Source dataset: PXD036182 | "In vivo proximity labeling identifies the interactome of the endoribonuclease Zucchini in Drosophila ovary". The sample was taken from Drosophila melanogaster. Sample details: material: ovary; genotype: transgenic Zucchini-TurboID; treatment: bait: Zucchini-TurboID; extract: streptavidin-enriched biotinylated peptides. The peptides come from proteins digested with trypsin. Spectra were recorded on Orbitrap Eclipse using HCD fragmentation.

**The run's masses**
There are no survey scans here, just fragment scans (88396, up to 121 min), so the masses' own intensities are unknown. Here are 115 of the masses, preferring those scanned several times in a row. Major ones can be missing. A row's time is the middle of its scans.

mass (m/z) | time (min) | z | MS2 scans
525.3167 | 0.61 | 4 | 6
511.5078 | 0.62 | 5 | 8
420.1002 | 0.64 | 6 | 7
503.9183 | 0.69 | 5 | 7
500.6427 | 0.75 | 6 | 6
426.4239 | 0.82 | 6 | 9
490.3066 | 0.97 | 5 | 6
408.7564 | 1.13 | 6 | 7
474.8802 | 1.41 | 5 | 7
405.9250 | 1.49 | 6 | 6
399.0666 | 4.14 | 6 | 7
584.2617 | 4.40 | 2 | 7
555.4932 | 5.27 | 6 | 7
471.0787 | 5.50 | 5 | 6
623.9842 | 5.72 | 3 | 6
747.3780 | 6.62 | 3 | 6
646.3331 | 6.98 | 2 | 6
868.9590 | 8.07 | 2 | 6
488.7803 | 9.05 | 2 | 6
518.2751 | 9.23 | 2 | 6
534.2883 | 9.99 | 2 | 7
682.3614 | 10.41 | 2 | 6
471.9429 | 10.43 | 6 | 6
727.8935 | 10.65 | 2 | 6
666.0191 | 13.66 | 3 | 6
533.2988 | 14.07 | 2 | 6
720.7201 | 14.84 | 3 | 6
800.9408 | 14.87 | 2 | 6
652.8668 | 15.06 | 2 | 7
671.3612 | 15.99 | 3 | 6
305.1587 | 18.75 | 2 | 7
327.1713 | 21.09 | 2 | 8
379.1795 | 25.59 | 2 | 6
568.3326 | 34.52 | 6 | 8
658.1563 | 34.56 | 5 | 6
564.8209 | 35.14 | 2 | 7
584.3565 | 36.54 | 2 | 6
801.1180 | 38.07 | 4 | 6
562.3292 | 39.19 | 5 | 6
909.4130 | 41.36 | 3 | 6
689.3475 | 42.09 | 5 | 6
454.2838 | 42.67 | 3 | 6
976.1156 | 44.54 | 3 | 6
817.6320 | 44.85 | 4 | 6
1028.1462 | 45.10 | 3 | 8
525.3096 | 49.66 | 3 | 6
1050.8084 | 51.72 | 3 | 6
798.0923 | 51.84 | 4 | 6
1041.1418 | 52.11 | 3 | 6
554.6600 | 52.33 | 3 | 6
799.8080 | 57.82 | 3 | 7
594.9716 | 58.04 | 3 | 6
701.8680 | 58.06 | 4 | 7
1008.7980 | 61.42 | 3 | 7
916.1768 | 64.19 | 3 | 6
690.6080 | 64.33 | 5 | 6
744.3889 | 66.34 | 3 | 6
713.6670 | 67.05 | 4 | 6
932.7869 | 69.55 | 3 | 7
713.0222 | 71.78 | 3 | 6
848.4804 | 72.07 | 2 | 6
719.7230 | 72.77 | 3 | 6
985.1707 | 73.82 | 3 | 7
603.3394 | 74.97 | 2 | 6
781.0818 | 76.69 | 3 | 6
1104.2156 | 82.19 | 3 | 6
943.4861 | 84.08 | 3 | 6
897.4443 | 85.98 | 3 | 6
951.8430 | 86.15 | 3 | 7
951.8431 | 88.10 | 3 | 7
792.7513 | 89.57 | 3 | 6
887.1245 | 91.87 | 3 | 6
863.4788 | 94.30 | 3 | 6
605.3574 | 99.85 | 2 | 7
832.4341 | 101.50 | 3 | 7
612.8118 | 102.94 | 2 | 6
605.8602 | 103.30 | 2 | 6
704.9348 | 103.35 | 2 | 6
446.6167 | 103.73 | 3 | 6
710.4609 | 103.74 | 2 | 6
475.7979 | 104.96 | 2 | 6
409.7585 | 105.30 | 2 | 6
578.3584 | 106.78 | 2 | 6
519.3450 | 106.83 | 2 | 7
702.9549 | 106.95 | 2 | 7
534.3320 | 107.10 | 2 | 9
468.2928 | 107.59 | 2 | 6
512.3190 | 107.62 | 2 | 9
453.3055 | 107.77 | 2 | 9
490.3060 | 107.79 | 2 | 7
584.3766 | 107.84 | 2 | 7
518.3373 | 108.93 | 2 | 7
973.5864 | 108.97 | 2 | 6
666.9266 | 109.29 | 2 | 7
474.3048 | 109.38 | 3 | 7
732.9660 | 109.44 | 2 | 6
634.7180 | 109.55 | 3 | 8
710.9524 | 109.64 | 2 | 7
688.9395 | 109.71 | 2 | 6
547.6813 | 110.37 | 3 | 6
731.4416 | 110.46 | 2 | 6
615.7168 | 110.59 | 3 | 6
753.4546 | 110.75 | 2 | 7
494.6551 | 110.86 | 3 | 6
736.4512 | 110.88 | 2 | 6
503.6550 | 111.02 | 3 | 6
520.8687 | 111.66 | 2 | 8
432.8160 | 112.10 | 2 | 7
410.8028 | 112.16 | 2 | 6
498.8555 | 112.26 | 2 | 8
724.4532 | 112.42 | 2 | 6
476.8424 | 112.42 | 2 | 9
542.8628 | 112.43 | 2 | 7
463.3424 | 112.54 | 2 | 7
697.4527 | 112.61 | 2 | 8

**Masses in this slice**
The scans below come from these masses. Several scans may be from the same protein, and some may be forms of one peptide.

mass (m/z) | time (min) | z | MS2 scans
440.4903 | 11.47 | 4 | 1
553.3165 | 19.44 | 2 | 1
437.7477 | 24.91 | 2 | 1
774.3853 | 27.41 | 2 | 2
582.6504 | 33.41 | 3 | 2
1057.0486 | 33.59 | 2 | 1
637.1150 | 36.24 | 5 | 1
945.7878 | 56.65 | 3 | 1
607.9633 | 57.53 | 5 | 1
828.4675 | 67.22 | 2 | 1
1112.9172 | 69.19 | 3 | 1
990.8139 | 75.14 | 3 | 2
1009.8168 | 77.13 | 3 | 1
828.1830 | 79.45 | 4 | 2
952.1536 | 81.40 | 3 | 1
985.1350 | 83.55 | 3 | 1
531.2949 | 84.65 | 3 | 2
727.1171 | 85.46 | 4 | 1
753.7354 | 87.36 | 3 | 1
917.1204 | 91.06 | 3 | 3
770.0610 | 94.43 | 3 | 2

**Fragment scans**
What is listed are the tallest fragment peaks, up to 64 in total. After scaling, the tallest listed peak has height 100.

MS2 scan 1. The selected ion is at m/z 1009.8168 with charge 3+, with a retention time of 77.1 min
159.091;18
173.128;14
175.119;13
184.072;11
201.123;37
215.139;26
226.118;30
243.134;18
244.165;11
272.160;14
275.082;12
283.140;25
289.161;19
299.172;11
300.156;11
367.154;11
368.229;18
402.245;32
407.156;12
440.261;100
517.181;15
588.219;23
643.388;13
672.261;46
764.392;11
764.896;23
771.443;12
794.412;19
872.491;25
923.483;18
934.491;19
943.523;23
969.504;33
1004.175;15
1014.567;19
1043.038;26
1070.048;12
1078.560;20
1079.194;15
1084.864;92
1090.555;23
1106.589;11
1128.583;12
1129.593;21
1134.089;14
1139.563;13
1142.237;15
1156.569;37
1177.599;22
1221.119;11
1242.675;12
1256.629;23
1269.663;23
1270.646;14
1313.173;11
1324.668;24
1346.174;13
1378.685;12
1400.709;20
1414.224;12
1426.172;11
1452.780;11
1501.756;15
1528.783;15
Peak labels: 175.119 -> y1+ +R, 440.261 -> y4+ +PAP, 1177.599 -> y10+, 1324.668 -> y11+ +F, 275.082 -> b2+ +[Carbamidomethyl]-C[Carbamidomethyl]G, 517.181 -> b4+ +NQ, 588.219 -> b5+ +A
Best hit: [Carbamidomethyl]-C[Carbamidomethyl]GNQAALMELDDSLKFSFLQFDPAPR [possible]

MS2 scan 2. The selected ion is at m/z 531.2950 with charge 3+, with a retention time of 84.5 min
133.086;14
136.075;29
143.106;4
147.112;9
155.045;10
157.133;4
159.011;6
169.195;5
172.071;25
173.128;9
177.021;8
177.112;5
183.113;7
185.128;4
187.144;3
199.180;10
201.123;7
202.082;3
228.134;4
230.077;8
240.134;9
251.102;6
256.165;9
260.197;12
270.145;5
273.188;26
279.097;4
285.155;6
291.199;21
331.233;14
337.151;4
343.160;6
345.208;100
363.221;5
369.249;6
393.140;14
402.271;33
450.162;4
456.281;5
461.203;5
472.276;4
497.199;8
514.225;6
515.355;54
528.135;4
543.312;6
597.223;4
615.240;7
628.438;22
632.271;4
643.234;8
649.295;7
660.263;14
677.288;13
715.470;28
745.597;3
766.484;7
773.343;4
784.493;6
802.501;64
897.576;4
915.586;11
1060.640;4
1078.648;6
Peak labels: 147.112 -> y1+ +K, 260.197 -> y2+ +L, 331.233 -> y3+ +A, 402.271 -> y4+ +A, 515.355 -> y5+ +I, 628.438 -> y6+ +L, 715.470 -> y7+ +S, 802.501 -> y8+ +S, 915.586 -> y9+ +L, 1078.648 -> y10+ +Y, 172.071 -> b2+ +GN, 285.155 -> b3+ +I, 514.225 -> b5+ +ND, 677.288 -> b6+ +Y, 784.493 -> y8-H2O+, 897.576 -> y9-H2O+, 1060.640 -> y10-H2O+, 155.045 -> b2-NH3+, 497.199 -> b5-NH3+, 660.263 -> b6-NH3+, 773.343 -> b7-NH3+, 649.295 -> a6+, 157.133 -> internal IA-CO, 173.128 -> internal LS-CO, 183.113 -> internal LS-H2O, 185.128 -> internal IA, 201.123 -> internal LS, 202.082 -> internal ND-CO, 228.134 -> internal NI, 230.077 -> internal ND, 251.102 -> internal DY-CO, 256.165 -> internal IAA, 279.097 -> internal DY, 343.160 -> internal IND, 369.249 -> internal LIAA, 393.140 -> internal NDY, 136.075 -> immonium Y
Best hit: GNINDYLSSLIAALK [confident]

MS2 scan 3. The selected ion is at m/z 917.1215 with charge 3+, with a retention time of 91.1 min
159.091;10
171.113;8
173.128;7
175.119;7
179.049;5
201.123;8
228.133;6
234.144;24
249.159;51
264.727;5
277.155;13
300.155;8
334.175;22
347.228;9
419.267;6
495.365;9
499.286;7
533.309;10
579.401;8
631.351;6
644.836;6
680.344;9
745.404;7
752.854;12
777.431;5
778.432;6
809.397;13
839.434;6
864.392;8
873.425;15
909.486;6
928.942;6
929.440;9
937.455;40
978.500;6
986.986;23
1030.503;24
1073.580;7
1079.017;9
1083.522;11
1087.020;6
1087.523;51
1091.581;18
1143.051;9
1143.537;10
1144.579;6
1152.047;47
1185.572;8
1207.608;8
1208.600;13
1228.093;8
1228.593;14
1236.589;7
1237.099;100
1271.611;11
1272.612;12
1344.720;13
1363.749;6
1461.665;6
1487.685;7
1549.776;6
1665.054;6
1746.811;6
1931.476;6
Peak labels: 175.119 -> y1+ +R, 752.854 -> y12++, 809.397 -> y13++ +L, 873.425 -> y14++ +Q, 937.455 -> y15++ +Q, 986.986 -> y16++ +V, 1030.503 -> y17++ +S, 1087.523 -> y18++ +N, 1152.047 -> y19++ +E, 1208.600 -> y20++ +L, 1237.099 -> y21++ +G, 277.155 -> b2+ +YI, 334.175 -> b3+ +G, 1487.685 -> y12-NH3+, 928.942 -> y15-NH3++, 1079.017 -> y18-NH3++, 1143.051 -> y19-H2O++, 1143.537 -> y19-NH3++, 1228.093 -> y21-H2O++, 1228.593 -> y21-NH3++, 249.159 -> a2+, 171.113 -> internal IG, 173.128 -> internal LS-CO, 201.123 -> internal LS, 228.133 -> internal VQ, 300.155 -> internal GLE, 929.440 -> y15-NH3++ M+1
Best hit: YIGLENSVQQLSSFMMEFSRLNR [confident]
Probably mixed in: KYSVWIGGSILASLSTFQQM[Oxidation]WISK [z=3] - 234.144 -> y2+, 347.228 -> y3+, 533.309 -> y4+, 680.344 -> y5+, 777.431 -> b6+, 978.500 -> b9+, 1083.522 -> y8+, 1091.581 -> b10+, 1271.611 -> y10+

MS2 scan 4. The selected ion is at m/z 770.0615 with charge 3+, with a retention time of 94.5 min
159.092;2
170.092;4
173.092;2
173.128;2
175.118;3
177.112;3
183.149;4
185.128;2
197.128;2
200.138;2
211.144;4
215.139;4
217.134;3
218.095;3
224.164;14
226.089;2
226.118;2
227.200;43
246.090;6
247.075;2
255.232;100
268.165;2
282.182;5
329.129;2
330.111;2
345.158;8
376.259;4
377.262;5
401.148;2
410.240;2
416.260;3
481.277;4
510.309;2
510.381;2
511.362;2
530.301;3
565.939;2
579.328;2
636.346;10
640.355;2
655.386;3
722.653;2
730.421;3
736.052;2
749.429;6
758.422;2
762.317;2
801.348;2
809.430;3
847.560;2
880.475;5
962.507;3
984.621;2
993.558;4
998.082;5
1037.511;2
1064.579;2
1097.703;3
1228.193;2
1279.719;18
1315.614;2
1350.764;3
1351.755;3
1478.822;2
Peak labels: 175.118 -> y1+ +R, 416.260 -> y4+ +GIA, 579.328 -> y5+ +Y, 636.346 -> y6+ +G, 749.429 -> y7+ +L, 880.475 -> y8+ +M, 993.558 -> y9+ +L, 1064.579 -> y10+ +A, 247.075 -> b2+ +MD, 801.348 -> b8+, 1315.614 -> b14+, 330.111 -> b3-H2O+, 401.148 -> b4-H2O+
Best hit: MDTAPDAVLSAATALMLGYGIAR [probable]

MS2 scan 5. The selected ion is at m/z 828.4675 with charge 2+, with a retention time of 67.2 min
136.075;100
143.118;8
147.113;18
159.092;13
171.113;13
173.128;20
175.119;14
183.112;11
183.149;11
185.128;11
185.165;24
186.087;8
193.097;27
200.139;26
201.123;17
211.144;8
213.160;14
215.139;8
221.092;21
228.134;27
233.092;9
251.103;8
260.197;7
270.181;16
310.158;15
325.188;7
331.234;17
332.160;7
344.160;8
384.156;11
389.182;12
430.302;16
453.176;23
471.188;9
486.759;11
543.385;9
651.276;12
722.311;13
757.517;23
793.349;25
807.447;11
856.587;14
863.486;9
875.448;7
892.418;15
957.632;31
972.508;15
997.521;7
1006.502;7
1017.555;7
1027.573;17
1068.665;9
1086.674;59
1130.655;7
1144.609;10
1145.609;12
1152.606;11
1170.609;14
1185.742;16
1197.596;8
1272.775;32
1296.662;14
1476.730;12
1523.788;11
Peak labels: 147.113 -> y1+ +K, 260.197 -> y2+ +L, 331.234 -> y3+ +A, 430.302 -> y4+ +V, 543.385 -> y5+ +L, 757.517 -> y7+ +TL, 856.587 -> y8+ +V, 957.632 -> y9+ +T, 1086.674 -> y10+ +E, 1185.742 -> y11+ +V, 1272.775 -> y12+ +S, 221.092 -> b2+ +GY, 384.156 -> b3+ +Y, 471.188 -> b4+ +S, 1068.665 -> y10-H2O+, 453.176 -> b4-H2O+, 193.097 -> a2+, 143.118 -> internal VA-CO, 171.113 -> internal VA, 185.128 -> internal AL, 185.165 -> internal LV-CO, 213.160 -> internal LV, 215.139 -> internal TL, 233.092 -> internal YS-H2O, 251.103 -> internal YS, 136.075 -> immonium Y
Best hit: GYYSVETVTLLVALK [confident]
Probably mixed in: SIVLRGFDQQMAELVAASMEER [z=3] - 175.119 -> y1+, 201.123 -> b2+, 651.276 -> y5+, 722.311 -> y6+, 793.349 -> y7+, 892.418 -> y8+, 1144.609 -> b10+

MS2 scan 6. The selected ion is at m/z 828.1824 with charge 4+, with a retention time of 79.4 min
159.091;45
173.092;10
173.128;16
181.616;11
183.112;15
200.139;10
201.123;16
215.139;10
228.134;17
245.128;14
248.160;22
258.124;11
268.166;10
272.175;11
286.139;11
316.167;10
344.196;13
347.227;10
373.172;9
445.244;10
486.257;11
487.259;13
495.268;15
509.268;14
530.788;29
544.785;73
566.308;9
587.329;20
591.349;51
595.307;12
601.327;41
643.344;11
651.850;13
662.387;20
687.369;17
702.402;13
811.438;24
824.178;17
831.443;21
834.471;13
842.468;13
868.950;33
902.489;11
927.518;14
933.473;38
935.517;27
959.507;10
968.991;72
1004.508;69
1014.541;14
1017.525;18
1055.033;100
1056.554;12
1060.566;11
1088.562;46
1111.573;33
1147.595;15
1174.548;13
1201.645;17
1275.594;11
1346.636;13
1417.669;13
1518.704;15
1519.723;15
Peak labels: 248.160 -> y2+ +TK, 347.227 -> y3+ +V, 591.349 -> y5+ +PF, 662.387 -> y6+ +A, 834.471 -> y8+ +TA, 935.517 -> y9+ +T, 811.438 -> y15++, 868.950 -> y16++ +D, 933.473 -> y17++ +E, 968.991 -> y18++ +A, 1004.508 -> y19++ +A, 1055.033 -> y20++ +T, 1111.573 -> y21++ +L, 702.402 -> b6+, 831.443 -> b7+ +E, 1017.525 -> b8+ +W, 509.268 -> b8++, 1088.562 -> b9+ +A, 544.785 -> b9++, 1201.645 -> b10+ +L, 601.327 -> b10++, 651.850 -> b11++ +T, 687.369 -> b12++ +A, 272.175 -> a3+, 1060.566 -> a9+, 173.092 -> internal TA, 173.128 -> internal VT-CO, 183.112 -> internal VT-H2O, 201.123 -> internal VT, 215.139 -> internal LT, 245.128 -> internal PF, 258.124 -> internal WA, 316.167 -> internal APF, 344.196 -> internal PFV, 373.172 -> internal TAAE, 445.244 -> internal PFVT, 159.091 -> immonium W
Best hit: GKNRVFEWALTAAEDC[Carbamidomethyl]VTRAVTTAAPFVTK [confident]

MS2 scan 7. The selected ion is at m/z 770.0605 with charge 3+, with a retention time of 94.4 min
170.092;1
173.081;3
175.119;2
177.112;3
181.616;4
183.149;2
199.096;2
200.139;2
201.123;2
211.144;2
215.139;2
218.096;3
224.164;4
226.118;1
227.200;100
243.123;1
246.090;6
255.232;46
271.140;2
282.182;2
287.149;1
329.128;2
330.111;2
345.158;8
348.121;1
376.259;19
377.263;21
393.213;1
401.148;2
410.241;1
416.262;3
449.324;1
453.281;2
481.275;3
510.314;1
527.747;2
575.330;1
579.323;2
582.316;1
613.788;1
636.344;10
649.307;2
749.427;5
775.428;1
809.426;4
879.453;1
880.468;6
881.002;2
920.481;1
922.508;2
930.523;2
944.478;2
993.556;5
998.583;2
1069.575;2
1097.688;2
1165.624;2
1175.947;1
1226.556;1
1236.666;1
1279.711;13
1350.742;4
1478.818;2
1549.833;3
Same precursor as scan 4 and at about the same time. The peaks in common include scan 4's y1+, y4+, y5+, y6+, y7+, y8+ and y9+.
Peak labels: 175.119 -> y1+ +R, 416.262 -> y4+ +GIA, 579.323 -> y5+ +Y, 636.344 -> y6+ +G, 749.427 -> y7+ +L, 880.468 -> y8+ +M, 993.556 -> y9+ +L, 1165.624 -> y11+ +TA, 1236.666 -> y12+ +A, 348.121 -> b3+ +MDT, 330.111 -> b3-H2O+, 401.148 -> b4-H2O+, 1226.556 -> b13-H2O+
Best hit: MDTAPDAVLSAATALMLGYGIAR [probable]

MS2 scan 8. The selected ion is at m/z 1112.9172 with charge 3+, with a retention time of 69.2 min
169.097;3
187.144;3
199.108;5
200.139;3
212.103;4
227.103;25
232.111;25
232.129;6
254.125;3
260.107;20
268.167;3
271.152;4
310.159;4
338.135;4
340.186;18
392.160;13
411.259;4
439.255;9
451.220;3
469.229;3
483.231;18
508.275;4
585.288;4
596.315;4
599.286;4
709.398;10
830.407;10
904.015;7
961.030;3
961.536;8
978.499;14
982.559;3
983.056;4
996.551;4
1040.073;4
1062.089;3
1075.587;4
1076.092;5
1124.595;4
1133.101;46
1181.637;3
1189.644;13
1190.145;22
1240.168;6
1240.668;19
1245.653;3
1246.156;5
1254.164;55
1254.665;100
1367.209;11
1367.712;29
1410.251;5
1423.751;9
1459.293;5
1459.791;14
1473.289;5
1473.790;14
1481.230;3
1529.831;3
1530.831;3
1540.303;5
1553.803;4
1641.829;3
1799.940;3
Peak labels: 232.129 -> y2+ +VN, 392.160 -> y3+ +C[Carbamidomethyl], 830.407 -> y7+, 271.152 -> b2+ +NR, 483.231 -> b4+ +PD, 596.315 -> b5+ +L, 709.398 -> b6+ +I, 978.499 -> b9+ +PGD, 904.015 -> b16++, 961.030 -> b17++ +N, 996.551 -> b18++ +A, 1040.073 -> b19++ +S, 1075.587 -> b20++ +A, 1133.101 -> b21++ +D, 1189.644 -> b22++ +I, 1254.164 -> b23++ +E, 1367.209 -> b25++ +PE, 1423.751 -> b26++ +L, 1473.289 -> b27++ +V, 254.125 -> b2-NH3+, 1124.595 -> b21-NH3++, 1245.653 -> b23-NH3++, 199.108 -> internal EP-CO, 227.103 -> internal EP, 232.111 -> internal VC[Carbamidomethyl]-CO, 260.107 -> internal VC[Carbamidomethyl], 268.167 -> internal IPG, 340.186 -> internal IEP, 439.255 -> internal PDLI, 469.229 -> internal IEPE, 599.286 -> internal PELVC[Carbamidomethyl], 1076.092 -> b20++ M+1, 1190.145 -> b22++ M+1, 1246.156 -> b23-NH3++ M+1, 1254.665 -> b23++ M+1, 1367.712 -> b25++ M+1, 1473.790 -> b27++ M+1
Best hit: NRPDLIPGDLIYARVLNASADIEPELVC[Carbamidomethyl]VN [confident]

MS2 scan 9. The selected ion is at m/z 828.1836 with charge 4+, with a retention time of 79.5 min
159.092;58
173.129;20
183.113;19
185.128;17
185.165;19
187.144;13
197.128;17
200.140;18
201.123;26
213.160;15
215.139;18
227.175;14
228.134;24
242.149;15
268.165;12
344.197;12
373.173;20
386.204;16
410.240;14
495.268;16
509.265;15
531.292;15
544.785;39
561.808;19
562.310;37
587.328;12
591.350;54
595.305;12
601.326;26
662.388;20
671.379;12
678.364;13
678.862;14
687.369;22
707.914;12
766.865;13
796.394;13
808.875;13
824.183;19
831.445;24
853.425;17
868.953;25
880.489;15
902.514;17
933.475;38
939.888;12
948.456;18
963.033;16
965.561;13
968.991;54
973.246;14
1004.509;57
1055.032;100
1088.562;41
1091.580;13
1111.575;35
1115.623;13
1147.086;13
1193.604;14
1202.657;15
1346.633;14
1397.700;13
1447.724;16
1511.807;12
The same precursor as scan 6 and at about the same time. Shared peaks include scan 6's y5+, y6+, y16++, y17++, y18++, y19++, y20++ and y21++.
Peak labels: 591.350 -> y5+, 662.388 -> y6+ +A, 868.953 -> y16++, 933.475 -> y17++ +E, 968.991 -> y18++ +A, 1004.509 -> y19++ +A, 1055.032 -> y20++ +T, 1111.575 -> y21++ +L, 1147.086 -> y22++ +A, 831.445 -> b7+, 509.265 -> b8++ +W, 1088.562 -> b9+ +A, 544.785 -> b9++, 601.326 -> b10++ +L, 687.369 -> b12++ +TA, 678.364 -> b12-H2O++, 678.862 -> b12-NH3++, 173.129 -> internal VT-CO, 183.113 -> internal VT-H2O, 185.128 -> internal AL, 187.144 -> internal LT-CO, 197.128 -> internal LT-H2O, 201.123 -> internal VT, 215.139 -> internal LT, 344.197 -> internal PFV, 373.173 -> internal TAAE, 159.092 -> immonium W
Best hit: GKNRVFEWALTAAEDC[Carbamidomethyl]VTRAVTTAAPFVTK [probable]

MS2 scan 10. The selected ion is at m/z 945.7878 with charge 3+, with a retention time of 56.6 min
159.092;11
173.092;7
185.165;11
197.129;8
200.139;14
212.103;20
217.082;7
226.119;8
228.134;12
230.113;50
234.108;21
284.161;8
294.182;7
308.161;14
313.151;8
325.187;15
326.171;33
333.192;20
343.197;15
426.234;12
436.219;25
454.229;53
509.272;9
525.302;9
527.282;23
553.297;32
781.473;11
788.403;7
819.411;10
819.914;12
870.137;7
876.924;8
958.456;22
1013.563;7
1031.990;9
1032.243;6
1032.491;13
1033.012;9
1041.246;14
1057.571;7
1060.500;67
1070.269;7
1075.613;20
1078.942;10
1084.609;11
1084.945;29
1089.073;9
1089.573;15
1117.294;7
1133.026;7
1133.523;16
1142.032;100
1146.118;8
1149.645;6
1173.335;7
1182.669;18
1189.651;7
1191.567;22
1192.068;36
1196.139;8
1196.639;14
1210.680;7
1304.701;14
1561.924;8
Peak labels: 333.192 -> y2+ +WK, 788.403 -> y7+, 819.411 -> y13++, 876.924 -> y14++ +D, 958.456 -> y15++ +Y, 1031.990 -> y16++ +F, 1060.500 -> y17++ +G, 1142.032 -> y18++ +Y, 1191.567 -> y19++ +V, 326.171 -> b3+ +[Gln->pyro-Glu]-QIT, 454.229 -> b4+ +Q, 553.297 -> b5+ +V, 1133.026 -> y18-H2O++, 1133.523 -> y18-NH3++, 308.161 -> b3-H2O+, 436.219 -> b4-H2O+, 197.129 -> a2+, 426.234 -> a4+, 525.302 -> a5+, 200.139 -> internal QV-CO, 212.103 -> internal TQ-H2O, 228.134 -> internal QV, 230.113 -> internal TQ, 325.187 -> internal ITQ-H2O, 343.197 -> internal ITQ, 159.092 -> immonium W, 819.914 -> y13++ M+1, 1032.491 -> y16++ M+1, 1192.068 -> y19++ M+1
Best hit: [Gln->pyro-Glu]-QITQVYGFYDEC[Carbamidomethyl]LRKYGNANVWK [probable]

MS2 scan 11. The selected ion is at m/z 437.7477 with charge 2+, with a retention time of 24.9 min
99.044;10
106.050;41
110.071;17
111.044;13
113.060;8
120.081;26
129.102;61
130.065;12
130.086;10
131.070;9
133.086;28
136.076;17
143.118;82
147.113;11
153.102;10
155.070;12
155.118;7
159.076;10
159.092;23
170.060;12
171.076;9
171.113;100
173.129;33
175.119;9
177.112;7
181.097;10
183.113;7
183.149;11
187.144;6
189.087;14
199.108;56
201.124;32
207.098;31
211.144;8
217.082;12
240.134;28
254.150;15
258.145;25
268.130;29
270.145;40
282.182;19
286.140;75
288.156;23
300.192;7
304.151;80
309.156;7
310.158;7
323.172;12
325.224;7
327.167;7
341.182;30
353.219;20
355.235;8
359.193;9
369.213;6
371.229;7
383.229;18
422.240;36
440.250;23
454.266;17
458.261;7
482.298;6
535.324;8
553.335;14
Peak labels: 106.050 -> y1+ +S, 207.098 -> y2+ +T, 304.151 -> y3+ +P, 171.113 -> b2+ +VA, 258.145 -> b3+ +S, 371.229 -> b4+ +I, 458.261 -> b5+ +S, 189.087 -> y2-H2O+, 286.140 -> y3-H2O+, 153.102 -> b2-H2O+, 240.134 -> b3-H2O+, 353.219 -> b4-H2O+, 440.250 -> b5-H2O+, 553.335 -> b6-H2O+, 143.118 -> a2+, 159.076 -> internal AS, 173.129 -> internal SI-CO, 181.097 -> internal PT-H2O, 183.113 -> internal SI-H2O, 183.149 -> internal LP-CO, 199.108 -> internal PT, 201.124 -> internal SI, 211.144 -> internal LP, 270.145 -> internal SIS-H2O, 288.156 -> internal SIS, 359.193 -> internal ASIS
Best hit: VASISLPTS [confident]

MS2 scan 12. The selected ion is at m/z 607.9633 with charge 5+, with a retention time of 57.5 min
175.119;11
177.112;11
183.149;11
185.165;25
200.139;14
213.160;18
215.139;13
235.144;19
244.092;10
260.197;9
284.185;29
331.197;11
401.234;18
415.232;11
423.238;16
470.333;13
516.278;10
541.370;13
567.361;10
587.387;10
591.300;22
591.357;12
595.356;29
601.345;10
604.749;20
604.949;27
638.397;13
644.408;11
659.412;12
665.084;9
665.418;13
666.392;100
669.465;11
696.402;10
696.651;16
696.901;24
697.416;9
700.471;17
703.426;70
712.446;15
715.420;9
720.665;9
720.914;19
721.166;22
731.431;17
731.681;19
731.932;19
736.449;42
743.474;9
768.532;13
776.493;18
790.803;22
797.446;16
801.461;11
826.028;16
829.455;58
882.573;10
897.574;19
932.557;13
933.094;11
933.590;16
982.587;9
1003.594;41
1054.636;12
Peak labels: 260.197 -> y2+ +IK, 470.333 -> y4+ +PI, 541.370 -> y5+ +A, 669.465 -> y6+ +K, 768.532 -> y7+ +V, 897.574 -> y8+ +E, 712.446 -> y13++, 776.493 -> y14++ +K, 826.028 -> y15++ +V, 882.573 -> y16++ +L, 933.094 -> y17++ +T, 665.084 -> y18+++ +Q, 1054.636 -> y19++ +D, 703.426 -> y19+++, 736.449 -> y20+++ +V, 790.803 -> y21+++ +Y, 595.356 -> b5+, 666.392 -> b6+ +A, 829.455 -> b7+ +Y, 415.232 -> b7++, 567.361 -> a5+, 638.397 -> a6+, 801.461 -> a7+, 185.165 -> internal LV-CO, 200.139 -> internal KA, 213.160 -> internal LV, 215.139 -> internal TL, 244.092 -> internal DQ, 665.418 -> y18+++ M+1, 933.590 -> y17++ M+1
Best hit: LDRPIAYVDQTLVKGIDKLEVKAPIIK [confident]

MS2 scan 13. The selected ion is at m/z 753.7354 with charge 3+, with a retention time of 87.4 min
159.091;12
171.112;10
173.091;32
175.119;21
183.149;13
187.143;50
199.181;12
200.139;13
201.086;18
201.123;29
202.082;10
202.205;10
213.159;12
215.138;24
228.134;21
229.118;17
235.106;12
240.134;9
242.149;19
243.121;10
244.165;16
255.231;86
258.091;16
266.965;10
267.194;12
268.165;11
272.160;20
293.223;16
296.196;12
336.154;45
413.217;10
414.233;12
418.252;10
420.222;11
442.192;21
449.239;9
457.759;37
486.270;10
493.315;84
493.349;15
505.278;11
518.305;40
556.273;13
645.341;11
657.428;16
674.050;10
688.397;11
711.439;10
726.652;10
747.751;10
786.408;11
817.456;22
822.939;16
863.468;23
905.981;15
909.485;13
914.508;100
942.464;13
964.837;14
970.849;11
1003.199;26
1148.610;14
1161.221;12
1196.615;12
Peak labels: 657.428 -> y6+, 817.456 -> y7+ +C[Carbamidomethyl], 914.508 -> y8+ +P, 457.759 -> y8++, 1148.610 -> y10+ +SF, 905.981 -> y16++, 173.091 -> b2+ +TA, 336.154 -> b3+ +Y, 449.239 -> b4+ +L, 863.468 -> b8+, 268.165 -> internal PLG
Best hit: TAYLPLGFTFSFPC[Carbamidomethyl]VQLGLK [probable]

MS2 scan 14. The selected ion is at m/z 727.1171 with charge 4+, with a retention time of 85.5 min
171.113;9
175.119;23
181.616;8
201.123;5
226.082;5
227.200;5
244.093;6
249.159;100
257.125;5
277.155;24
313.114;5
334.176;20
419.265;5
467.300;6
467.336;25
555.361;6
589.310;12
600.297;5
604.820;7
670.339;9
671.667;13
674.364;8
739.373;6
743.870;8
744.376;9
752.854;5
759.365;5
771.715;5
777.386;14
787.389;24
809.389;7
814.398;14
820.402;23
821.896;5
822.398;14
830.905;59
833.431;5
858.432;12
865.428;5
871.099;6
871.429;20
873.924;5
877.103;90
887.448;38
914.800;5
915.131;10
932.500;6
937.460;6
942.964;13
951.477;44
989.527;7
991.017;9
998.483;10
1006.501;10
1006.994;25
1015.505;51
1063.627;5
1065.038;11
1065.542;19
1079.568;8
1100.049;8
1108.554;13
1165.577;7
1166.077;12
Against scan 3, the neutral mass is about 156.10 Da heavier. The peaks in common include that scan's b2+, b3+ and y1+. Shifted by that mass, divided by the ion's charge: scan 3's y12++ to 830.905 (y13++ here), y13++ to 887.448 (y14++ here), y14++ to 951.477 (y15++ here), y15++ to 1015.505 (y16++ here), y16++ to 1065.038 (y17++ here).
Peak labels: 175.119 -> y1+ +R, 604.820 -> y9++, 670.339 -> y10++ +M, 743.870 -> y11++ +F, 787.389 -> y12++ +S, 830.905 -> y13++ +S, 887.448 -> y14++ +L, 951.477 -> y15++ +Q, 1015.505 -> y16++ +Q, 1065.038 -> y17++ +V, 1108.554 -> y18++ +S, 739.373 -> y18+++, 1165.577 -> y19++ +N, 820.402 -> y20+++ +E, 877.103 -> y22+++ +GL, 914.800 -> y23+++ +I, 277.155 -> b2+ +YI, 334.176 -> b3+ +G, 821.896 -> y13-H2O++, 822.398 -> y13-NH3++, 942.964 -> y15-NH3++, 1006.501 -> y16-H2O++, 1006.994 -> y16-NH3++, 1100.049 -> y18-NH3++, 759.365 -> b7-H2O+, 858.432 -> b8-H2O+, 249.159 -> a2+, 171.113 -> internal IG, 201.123 -> internal LS, 226.082 -> internal EN-H2O, 244.093 -> internal EN, 257.125 -> internal QQ, 744.376 -> y11++ M+1, 915.131 -> y23+++ M+1, 1065.542 -> y17++ M+1, 1166.077 -> y19++ M+1
Best hit: YIGLENSVQQLSSFMMEFSRLNRR [confident]

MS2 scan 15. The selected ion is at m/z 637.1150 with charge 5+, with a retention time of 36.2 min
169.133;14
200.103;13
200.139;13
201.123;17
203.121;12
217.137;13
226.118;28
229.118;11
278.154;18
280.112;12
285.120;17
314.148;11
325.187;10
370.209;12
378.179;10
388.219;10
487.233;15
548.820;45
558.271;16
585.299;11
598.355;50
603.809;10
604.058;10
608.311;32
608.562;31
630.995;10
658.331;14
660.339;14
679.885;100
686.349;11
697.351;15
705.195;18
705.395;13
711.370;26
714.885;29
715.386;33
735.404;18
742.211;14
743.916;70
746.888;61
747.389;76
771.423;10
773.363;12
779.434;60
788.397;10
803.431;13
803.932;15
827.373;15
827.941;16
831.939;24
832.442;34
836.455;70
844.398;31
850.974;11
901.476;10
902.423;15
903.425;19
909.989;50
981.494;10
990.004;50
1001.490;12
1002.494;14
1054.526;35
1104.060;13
Peak labels: 548.820 -> y9++, 598.355 -> y10++ +V, 679.885 -> y11++ +Y, 743.916 -> y12++ +Q, 779.434 -> y13++ +A, 836.455 -> y14++ +N, 909.989 -> y15++ +F, 990.004 -> y16++ +C[Carbamidomethyl], 660.339 -> y16+++, 1054.526 -> y17++ +E, 1104.060 -> y18++ +V, 487.233 -> b4+, 558.271 -> b5+ +A, 773.363 -> b7+ +SQ, 844.398 -> b8+ +A, 735.404 -> y12-NH3++, 827.941 -> y14-NH3++, 901.476 -> y15-NH3++, 981.494 -> y16-NH3++, 827.373 -> b8-NH3+, 217.137 -> a2+, 200.103 -> internal QA, 201.123 -> internal SL, 229.118 -> internal VE, 314.148 -> internal NQA
Best hit: LMNQASQAMVEC[Carbamidomethyl]FNAQYVSLHVRKSNR [confident]

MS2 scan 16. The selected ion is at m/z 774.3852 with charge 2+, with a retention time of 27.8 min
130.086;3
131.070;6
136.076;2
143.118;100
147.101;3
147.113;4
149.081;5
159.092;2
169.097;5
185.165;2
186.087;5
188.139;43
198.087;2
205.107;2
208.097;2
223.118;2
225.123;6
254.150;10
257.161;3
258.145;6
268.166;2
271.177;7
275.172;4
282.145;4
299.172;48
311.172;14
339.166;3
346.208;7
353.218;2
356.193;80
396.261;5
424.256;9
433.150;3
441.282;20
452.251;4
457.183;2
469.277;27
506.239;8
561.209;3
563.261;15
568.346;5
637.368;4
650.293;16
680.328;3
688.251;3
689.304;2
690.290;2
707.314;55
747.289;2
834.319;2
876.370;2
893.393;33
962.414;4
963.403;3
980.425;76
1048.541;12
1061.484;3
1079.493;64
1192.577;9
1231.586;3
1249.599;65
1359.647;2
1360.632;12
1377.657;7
Peak labels: 147.113 -> y1+ +K, 275.172 -> y2+ +Q, 346.208 -> y3+ +A, 506.239 -> y4+ +C[Carbamidomethyl], 563.261 -> y5+ +G, 650.293 -> y6+ +S, 707.314 -> y7+ +G, 893.393 -> y8+ +W, 980.425 -> y9+ +S, 1079.493 -> y10+ +V, 1192.577 -> y11+ +I, 1249.599 -> y12+ +G, 1377.657 -> y13+ +Q, 299.172 -> b2+ +[Carbamidomethyl]-LQ, 356.193 -> b3+ +G, 469.277 -> b4+ +I, 568.346 -> b5+ +V, 130.086 -> y1-NH3+, 257.161 -> y2-H2O+, 258.145 -> y2-NH3+, 689.304 -> y7-H2O+, 690.290 -> y7-NH3+, 876.370 -> y8-NH3+, 962.414 -> y9-H2O+, 963.403 -> y9-NH3+, 1061.484 -> y10-H2O+, 1231.586 -> y12-H2O+, 1359.647 -> y13-H2O+, 1360.632 -> y13-NH3+, 680.328 -> y13-H2O++, 282.145 -> b2-NH3+, 339.166 -> b3-NH3+, 452.251 -> b4-NH3+, 637.368 -> b6-H2O+, 143.118 -> a1+, 271.177 -> a2+, 441.282 -> a4+, 186.087 -> internal QG, 159.092 -> immonium W
Best hit: [Carbamidomethyl]-LQGIVSWGSGC[Carbamidomethyl]AQK [likely]

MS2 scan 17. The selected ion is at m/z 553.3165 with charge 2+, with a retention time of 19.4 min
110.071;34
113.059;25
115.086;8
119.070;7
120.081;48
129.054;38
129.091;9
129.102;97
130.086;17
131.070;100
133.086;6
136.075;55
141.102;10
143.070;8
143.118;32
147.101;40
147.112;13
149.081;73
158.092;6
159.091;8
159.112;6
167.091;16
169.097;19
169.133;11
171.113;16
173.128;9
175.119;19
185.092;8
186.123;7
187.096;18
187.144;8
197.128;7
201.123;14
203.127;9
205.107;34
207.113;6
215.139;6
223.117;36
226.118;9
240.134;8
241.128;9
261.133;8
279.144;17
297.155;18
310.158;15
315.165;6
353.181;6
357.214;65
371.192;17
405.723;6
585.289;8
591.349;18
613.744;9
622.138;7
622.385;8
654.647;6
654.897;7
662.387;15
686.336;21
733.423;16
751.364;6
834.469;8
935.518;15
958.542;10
Compared with scan 6, the neutral mass is about 2204.08 Da lighter. Shared peaks include scan 6's y5+, y6+, y8+ and y9+.
Peak labels: 147.112 -> y1+ +K, 591.349 -> y5+, 662.387 -> y6+ +A, 733.423 -> y7+ +A, 834.469 -> y8+ +T, 935.518 -> y9+ +T, 171.113 -> b2+ +AV, 129.102 -> y1-H2O+, 130.086 -> y1-NH3+, 143.118 -> a2+, 120.081 -> immonium F
Best hit: AVTTAAPFVTK [confident]

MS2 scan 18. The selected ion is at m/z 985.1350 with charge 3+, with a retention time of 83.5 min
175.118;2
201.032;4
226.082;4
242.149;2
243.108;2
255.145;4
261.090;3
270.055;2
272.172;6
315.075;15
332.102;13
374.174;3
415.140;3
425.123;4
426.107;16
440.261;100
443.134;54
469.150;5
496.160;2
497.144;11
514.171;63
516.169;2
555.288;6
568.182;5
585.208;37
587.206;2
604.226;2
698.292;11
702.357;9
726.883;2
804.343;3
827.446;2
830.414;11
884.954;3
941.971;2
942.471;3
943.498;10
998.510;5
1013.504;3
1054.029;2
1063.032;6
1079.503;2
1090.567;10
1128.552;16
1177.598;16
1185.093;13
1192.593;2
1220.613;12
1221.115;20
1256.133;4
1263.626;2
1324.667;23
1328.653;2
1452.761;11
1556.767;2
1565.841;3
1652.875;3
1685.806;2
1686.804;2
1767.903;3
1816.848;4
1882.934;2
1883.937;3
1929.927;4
Peak labels: 175.118 -> y1+ +R, 272.172 -> y2+ +P, 440.261 -> y4+ +PA, 555.288 -> y5+ +D, 702.357 -> y6+ +F, 830.414 -> y7+ +Q, 943.498 -> y8+ +L, 1090.567 -> y9+ +F, 1177.598 -> y10+ +S, 1324.667 -> y11+ +F, 1452.761 -> y12+ +K, 726.883 -> y12++, 1565.841 -> y13+ +L, 1652.875 -> y14+ +S, 1767.903 -> y15+ +D, 1882.934 -> y16+ +D, 941.971 -> y16++, 998.510 -> y17++ +L, 1063.032 -> y18++ +E, 1128.552 -> y19++ +M, 1185.093 -> y20++ +L, 1220.613 -> y21++ +A, 1256.133 -> y22++ +A, 201.032 -> b2+ +C[Pyro-carbamidomethyl]G, 315.075 -> b3+ +N, 443.134 -> b4+ +Q, 514.171 -> b5+ +A, 585.208 -> b6+ +A, 698.292 -> b7+ +L, 255.145 -> y2-NH3+, 1054.029 -> y18-H2O++, 425.123 -> b4-H2O+, 426.107 -> b4-NH3+, 496.160 -> b5-H2O+, 497.144 -> b5-NH3+, 568.182 -> b6-NH3+, 415.140 -> a4+, 242.149 -> internal LQ, 243.108 -> internal NQ, 261.090 -> internal ME, 374.174 -> internal LME, 942.471 -> y16++ M+1, 1221.115 -> y21++ M+1, 1883.937 -> y16+ M+1
Best hit: C[Pyro-carbamidomethyl]GNQAALMELDDSLKFSFLQFDPAPR [likely]

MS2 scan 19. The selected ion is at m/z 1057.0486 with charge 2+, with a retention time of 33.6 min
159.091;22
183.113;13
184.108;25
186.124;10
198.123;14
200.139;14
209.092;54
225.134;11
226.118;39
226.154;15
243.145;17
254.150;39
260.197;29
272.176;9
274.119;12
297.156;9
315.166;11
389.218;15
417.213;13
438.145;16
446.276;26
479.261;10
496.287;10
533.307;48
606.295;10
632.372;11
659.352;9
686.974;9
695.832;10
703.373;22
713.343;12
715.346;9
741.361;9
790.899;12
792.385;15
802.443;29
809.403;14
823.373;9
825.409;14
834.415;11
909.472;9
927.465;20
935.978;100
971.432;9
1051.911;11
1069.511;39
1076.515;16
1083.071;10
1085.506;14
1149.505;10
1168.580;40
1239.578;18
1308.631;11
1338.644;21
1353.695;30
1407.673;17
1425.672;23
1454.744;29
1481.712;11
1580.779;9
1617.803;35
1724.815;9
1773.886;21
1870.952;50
Peak labels: 260.197 -> y2+ +IK, 446.276 -> y3+ +W, 533.307 -> y4+ +S, 632.372 -> y5+ +V, 909.472 -> y7+ +NY, 1069.511 -> y8+ +C[Carbamidomethyl], 1168.580 -> y9+ +V, 1353.695 -> y10+ +K[Carbamidomethyl], 1454.744 -> y11+ +T, 1617.803 -> y12+ +Y, 809.403 -> y12++, 1773.886 -> y14+ +GV, 1870.952 -> y15+ +P, 935.978 -> y15++, 243.145 -> b2+ +NK, 496.287 -> b5+ +PGV, 659.352 -> b6+ +Y, 1481.712 -> b12+, 741.361 -> b12++, 1580.779 -> b13+ +V, 790.899 -> b13++, 834.415 -> b14++ +S, 927.465 -> b15++ +W, 225.134 -> b2-H2O+, 226.118 -> b2-NH3+, 479.261 -> b5-NH3+, 825.409 -> b14-H2O++, 226.154 -> internal KP, 254.150 -> internal PGV, 274.119 -> internal SW, 417.213 -> internal PGVY, 438.145 -> internal C[Carbamidomethyl]NY, 703.373 -> internal PGVYTK[Carbamidomethyl], 159.091 -> immonium W
Best hit: NKPGVYTK[Carbamidomethyl]VC[Carbamidomethyl]NYVSWIK [probable]

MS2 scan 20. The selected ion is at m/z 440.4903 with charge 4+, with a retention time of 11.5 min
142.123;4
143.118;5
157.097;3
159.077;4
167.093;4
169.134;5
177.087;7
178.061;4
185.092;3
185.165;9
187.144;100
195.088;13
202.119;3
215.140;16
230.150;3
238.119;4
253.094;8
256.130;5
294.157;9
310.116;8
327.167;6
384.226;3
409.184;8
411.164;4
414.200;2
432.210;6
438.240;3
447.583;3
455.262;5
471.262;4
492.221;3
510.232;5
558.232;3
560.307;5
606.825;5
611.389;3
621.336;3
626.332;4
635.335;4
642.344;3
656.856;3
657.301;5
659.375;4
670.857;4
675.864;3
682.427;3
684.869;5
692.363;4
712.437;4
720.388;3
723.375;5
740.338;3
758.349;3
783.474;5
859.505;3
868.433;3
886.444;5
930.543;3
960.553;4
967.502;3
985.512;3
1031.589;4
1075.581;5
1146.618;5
Peak labels: no assignments
Best hit: not identified

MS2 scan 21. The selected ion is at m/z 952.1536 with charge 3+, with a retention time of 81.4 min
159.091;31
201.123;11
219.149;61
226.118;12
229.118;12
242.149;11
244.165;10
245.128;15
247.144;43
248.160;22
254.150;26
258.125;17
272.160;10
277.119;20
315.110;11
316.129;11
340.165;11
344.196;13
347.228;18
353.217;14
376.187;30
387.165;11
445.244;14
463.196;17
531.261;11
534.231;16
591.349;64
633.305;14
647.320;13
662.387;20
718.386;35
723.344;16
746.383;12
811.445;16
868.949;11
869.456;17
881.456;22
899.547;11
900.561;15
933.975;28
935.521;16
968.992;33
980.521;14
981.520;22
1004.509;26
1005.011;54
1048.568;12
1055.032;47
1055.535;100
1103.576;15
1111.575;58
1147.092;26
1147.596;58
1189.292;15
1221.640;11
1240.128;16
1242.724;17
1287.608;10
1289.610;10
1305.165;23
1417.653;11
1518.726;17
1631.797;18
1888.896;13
Against scan 6, this peptide measures about 455.26 Da lighter. The peaks in common include that scan's y6+, y9+, y15++, y16++, y18++, y19++, y20++ and y21++. Moved by the same mass: that scan's b6+ to 247.144 (b2+ here), b7+ to 376.187 (b3+ here), b9+ to 633.305 (b5+ here), b10+ to 746.383 (b6+ here).
Peak labels: 248.160 -> y2+ +TK, 347.228 -> y3+ +V, 591.349 -> y5+ +PF, 662.387 -> y6+ +A, 935.521 -> y9+ +TTA, 811.445 -> y15++, 868.949 -> y16++ +D, 968.992 -> y18++ +AE, 1004.509 -> y19++ +A, 1055.032 -> y20++ +T, 1111.575 -> y21++ +L, 1147.092 -> y22++ +A, 1240.128 -> y23++ +W, 247.144 -> b2+ +VF, 376.187 -> b3+ +E, 633.305 -> b5+ +WA, 746.383 -> b6+ +L, 219.149 -> a2+, 718.386 -> a6+, 254.150 -> internal AVT-H2O, 272.160 -> internal AVT, 344.196 -> internal PFV, 387.165 -> internal EWA, 445.244 -> internal PFVT, 463.196 -> internal FEW, 534.231 -> internal FEWA, 159.091 -> immonium W, 869.456 -> y16++ M+1, 1005.011 -> y19++ M+1, 1055.535 -> y20++ M+1, 1147.596 -> y22++ M+1
Best hit: VFEWALTAAEDC[Carbamidomethyl]VTRAVTTAAPFVTK [confident]

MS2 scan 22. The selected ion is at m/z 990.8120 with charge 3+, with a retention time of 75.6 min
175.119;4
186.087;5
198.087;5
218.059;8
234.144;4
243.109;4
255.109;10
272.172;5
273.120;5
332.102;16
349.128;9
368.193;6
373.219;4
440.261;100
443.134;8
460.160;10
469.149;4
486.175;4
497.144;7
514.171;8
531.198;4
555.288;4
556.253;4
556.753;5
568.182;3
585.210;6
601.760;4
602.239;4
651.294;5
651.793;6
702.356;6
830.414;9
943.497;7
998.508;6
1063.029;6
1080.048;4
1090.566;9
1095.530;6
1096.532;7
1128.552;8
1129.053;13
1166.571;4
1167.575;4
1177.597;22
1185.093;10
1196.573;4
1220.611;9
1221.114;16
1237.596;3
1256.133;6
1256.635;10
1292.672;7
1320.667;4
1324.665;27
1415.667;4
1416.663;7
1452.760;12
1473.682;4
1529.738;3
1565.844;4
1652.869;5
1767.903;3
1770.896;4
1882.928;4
Peak labels: 175.119 -> y1+ +R, 272.172 -> y2+ +P, 440.261 -> y4+ +PA, 555.288 -> y5+ +D, 702.356 -> y6+ +F, 830.414 -> y7+ +Q, 943.497 -> y8+ +L, 1090.566 -> y9+ +F, 1177.597 -> y10+ +S, 1324.665 -> y11+ +F, 1452.760 -> y12+ +K, 1565.844 -> y13+ +L, 1652.869 -> y14+ +S, 1767.903 -> y15+ +D, 1882.928 -> y16+ +D, 998.508 -> y17++ +L, 1063.029 -> y18++ +E, 1128.552 -> y19++ +M, 1185.093 -> y20++ +L, 1220.611 -> y21++ +A, 1256.133 -> y22++ +A, 218.059 -> b2+ +C[Carbamidomethyl]G, 332.102 -> b3+ +N, 460.160 -> b4+ +Q, 531.198 -> b5+ +A, 602.239 -> b6+ +A, 443.134 -> b4-NH3+, 514.171 -> b5-NH3+, 585.210 -> b6-NH3+, 243.109 -> internal NQ, 1129.053 -> y19++ M+1, 1221.114 -> y21++ M+1, 1256.635 -> y22++ M+1
Best hit: C[Carbamidomethyl]GNQAALMELDDSLKFSFLQFDPAPR [confident]

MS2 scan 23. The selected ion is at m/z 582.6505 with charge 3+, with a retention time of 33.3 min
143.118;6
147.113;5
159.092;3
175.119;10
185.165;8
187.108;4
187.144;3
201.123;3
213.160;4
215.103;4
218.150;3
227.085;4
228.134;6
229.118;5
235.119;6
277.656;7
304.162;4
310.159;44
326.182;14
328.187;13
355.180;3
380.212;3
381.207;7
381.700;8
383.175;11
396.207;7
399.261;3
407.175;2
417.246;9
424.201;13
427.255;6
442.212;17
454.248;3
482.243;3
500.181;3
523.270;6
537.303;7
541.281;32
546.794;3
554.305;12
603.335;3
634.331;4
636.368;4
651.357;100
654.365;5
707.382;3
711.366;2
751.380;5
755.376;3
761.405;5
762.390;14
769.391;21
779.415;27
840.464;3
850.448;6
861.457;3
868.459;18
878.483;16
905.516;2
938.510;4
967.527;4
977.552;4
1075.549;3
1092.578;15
Peak labels: 175.119 -> y1+ +R, 304.162 -> y2+ +E, 417.246 -> y3+ +L, 554.305 -> y4+ +H, 277.656 -> y4++, 651.357 -> y5+ +P, 326.182 -> y5++, 779.415 -> y6+ +Q, 878.483 -> y7+ +V, 977.552 -> y8+ +V, 1092.578 -> y9+ +D, 546.794 -> y9++, 603.335 -> y10++ +I, 442.212 -> b2+ +SK[Biotin], 541.281 -> b3+ +V, 654.365 -> b4+ +I, 769.391 -> b5+ +D, 868.459 -> b6+ +V, 967.527 -> b7+ +V, 634.331 -> y5-NH3+, 761.405 -> y6-H2O+, 762.390 -> y6-NH3+, 381.207 -> y6-H2O++, 381.700 -> y6-NH3++, 861.457 -> y7-NH3+, 1075.549 -> y9-NH3+, 424.201 -> b2-H2O+, 523.270 -> b3-H2O+, 751.380 -> b5-H2O+, 850.448 -> b6-H2O+, 840.464 -> a6+, 185.165 -> internal VI-CO, 187.108 -> internal DV-CO, 201.123 -> internal ID-CO, 213.160 -> internal VI, 215.103 -> internal DV, 228.134 -> internal VQ, 229.118 -> internal ID, 235.119 -> internal PH, 328.187 -> internal VID, 427.255 -> internal VIDV, 454.248 -> internal K[Biotin]V
Best hit: SK[Biotin]VIDVVQPHLER [likely]

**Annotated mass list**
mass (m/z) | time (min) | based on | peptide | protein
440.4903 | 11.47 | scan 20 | unknown | -
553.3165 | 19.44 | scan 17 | AVTTAAPFVTK | Lsd-2
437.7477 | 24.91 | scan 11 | VASISLPTS | PRSS1 of Bos taurus, a contaminant
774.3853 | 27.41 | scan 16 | [Carbamidomethyl]-LQGIVSWGSGC[Carbamidomethyl]AQK (uncertain) | PRSS1 of Bos taurus, a contaminant, if the peptide is right
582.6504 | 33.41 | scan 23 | SK[Biotin]VIDVVQPHLER (uncertain) | Lsd-2, if the peptide is right
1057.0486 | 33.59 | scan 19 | NKPGVYTK[Carbamidomethyl]VC[Carbamidomethyl]NYVSWIK | PRSS1 of Bos taurus, a contaminant
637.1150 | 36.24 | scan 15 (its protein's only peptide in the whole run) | LMNQASQAMVEC[Carbamidomethyl]FNAQYVSLHVRKSNR | vnc (rests on one peptide)
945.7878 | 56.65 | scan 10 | [Gln->pyro-Glu]-QITQVYGFYDEC[Carbamidomethyl]LRKYGNANVWK | mts
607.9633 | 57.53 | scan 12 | LDRPIAYVDQTLVKGIDKLEVKAPIIK | Lsd-2
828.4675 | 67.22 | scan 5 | GYYSVETVTLLVALK | mts
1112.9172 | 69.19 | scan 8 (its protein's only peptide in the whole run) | NRPDLIPGDLIYARVLNASADIEPELVC[Carbamidomethyl]VN | Rrp40 (rests on one peptide)
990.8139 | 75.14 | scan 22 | C[Carbamidomethyl]GNQAALMELDDSLKFSFLQFDPAPR | mts
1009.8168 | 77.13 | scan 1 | [Carbamidomethyl]-C[Carbamidomethyl]GNQAALMELDDSLKFSFLQFDPAPR (only a guess) | mts, if the peptide is right
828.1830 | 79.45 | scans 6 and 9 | GKNRVFEWALTAAEDC[Carbamidomethyl]VTRAVTTAAPFVTK | Lsd-2
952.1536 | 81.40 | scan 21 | VFEWALTAAEDC[Carbamidomethyl]VTRAVTTAAPFVTK | Lsd-2
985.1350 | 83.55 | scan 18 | C[Pyro-carbamidomethyl]GNQAALMELDDSLKFSFLQFDPAPR (uncertain) | mts, if the peptide is right
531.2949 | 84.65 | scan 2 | GNINDYLSSLIAALK | Lsd-2
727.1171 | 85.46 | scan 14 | YIGLENSVQQLSSFMMEFSRLNRR | Glys
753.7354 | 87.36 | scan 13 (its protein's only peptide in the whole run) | TAYLPLGFTFSFPC[Carbamidomethyl]VQLGLK | Hex-C (rests on one peptide)
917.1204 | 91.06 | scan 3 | YIGLENSVQQLSSFMMEFSRLNR | Glys
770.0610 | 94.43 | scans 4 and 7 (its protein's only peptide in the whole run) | MDTAPDAVLSAATALMLGYGIAR | ABCB7 (rests on one peptide)

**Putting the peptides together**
- Scans 2, 6, 9, 12, 17 and 21: 5 peptides of Lipid storage droplets surface-binding protein 2 (Lsd-2, Q9VXY7). These scans cover residues 65-121 and 269-283 of its 352 residues. Scan 23 may belong here too.
- Scans 3 and 14: 2 peptides of Glycogen [starch] synthase (Glys, Q9VFC8). These scans cover residues 588-611 of its 709 residues.
- Scans 5, 10 and 22: 3 peptides of Serine/threonine-protein phosphatase PP2A (mts, P23696). These scans cover residues 90-104, 122-144 and 269-294 of its 309 residues. Scans 1 and 18 may belong here too.
- Scans 11 and 19: 2 peptides of Serine protease 1 (PRSS1, P00760, Bos taurus), a common contaminant. These scans cover residues 123-131 and 224-240 of its 246 residues. Scan 16 may belong here too.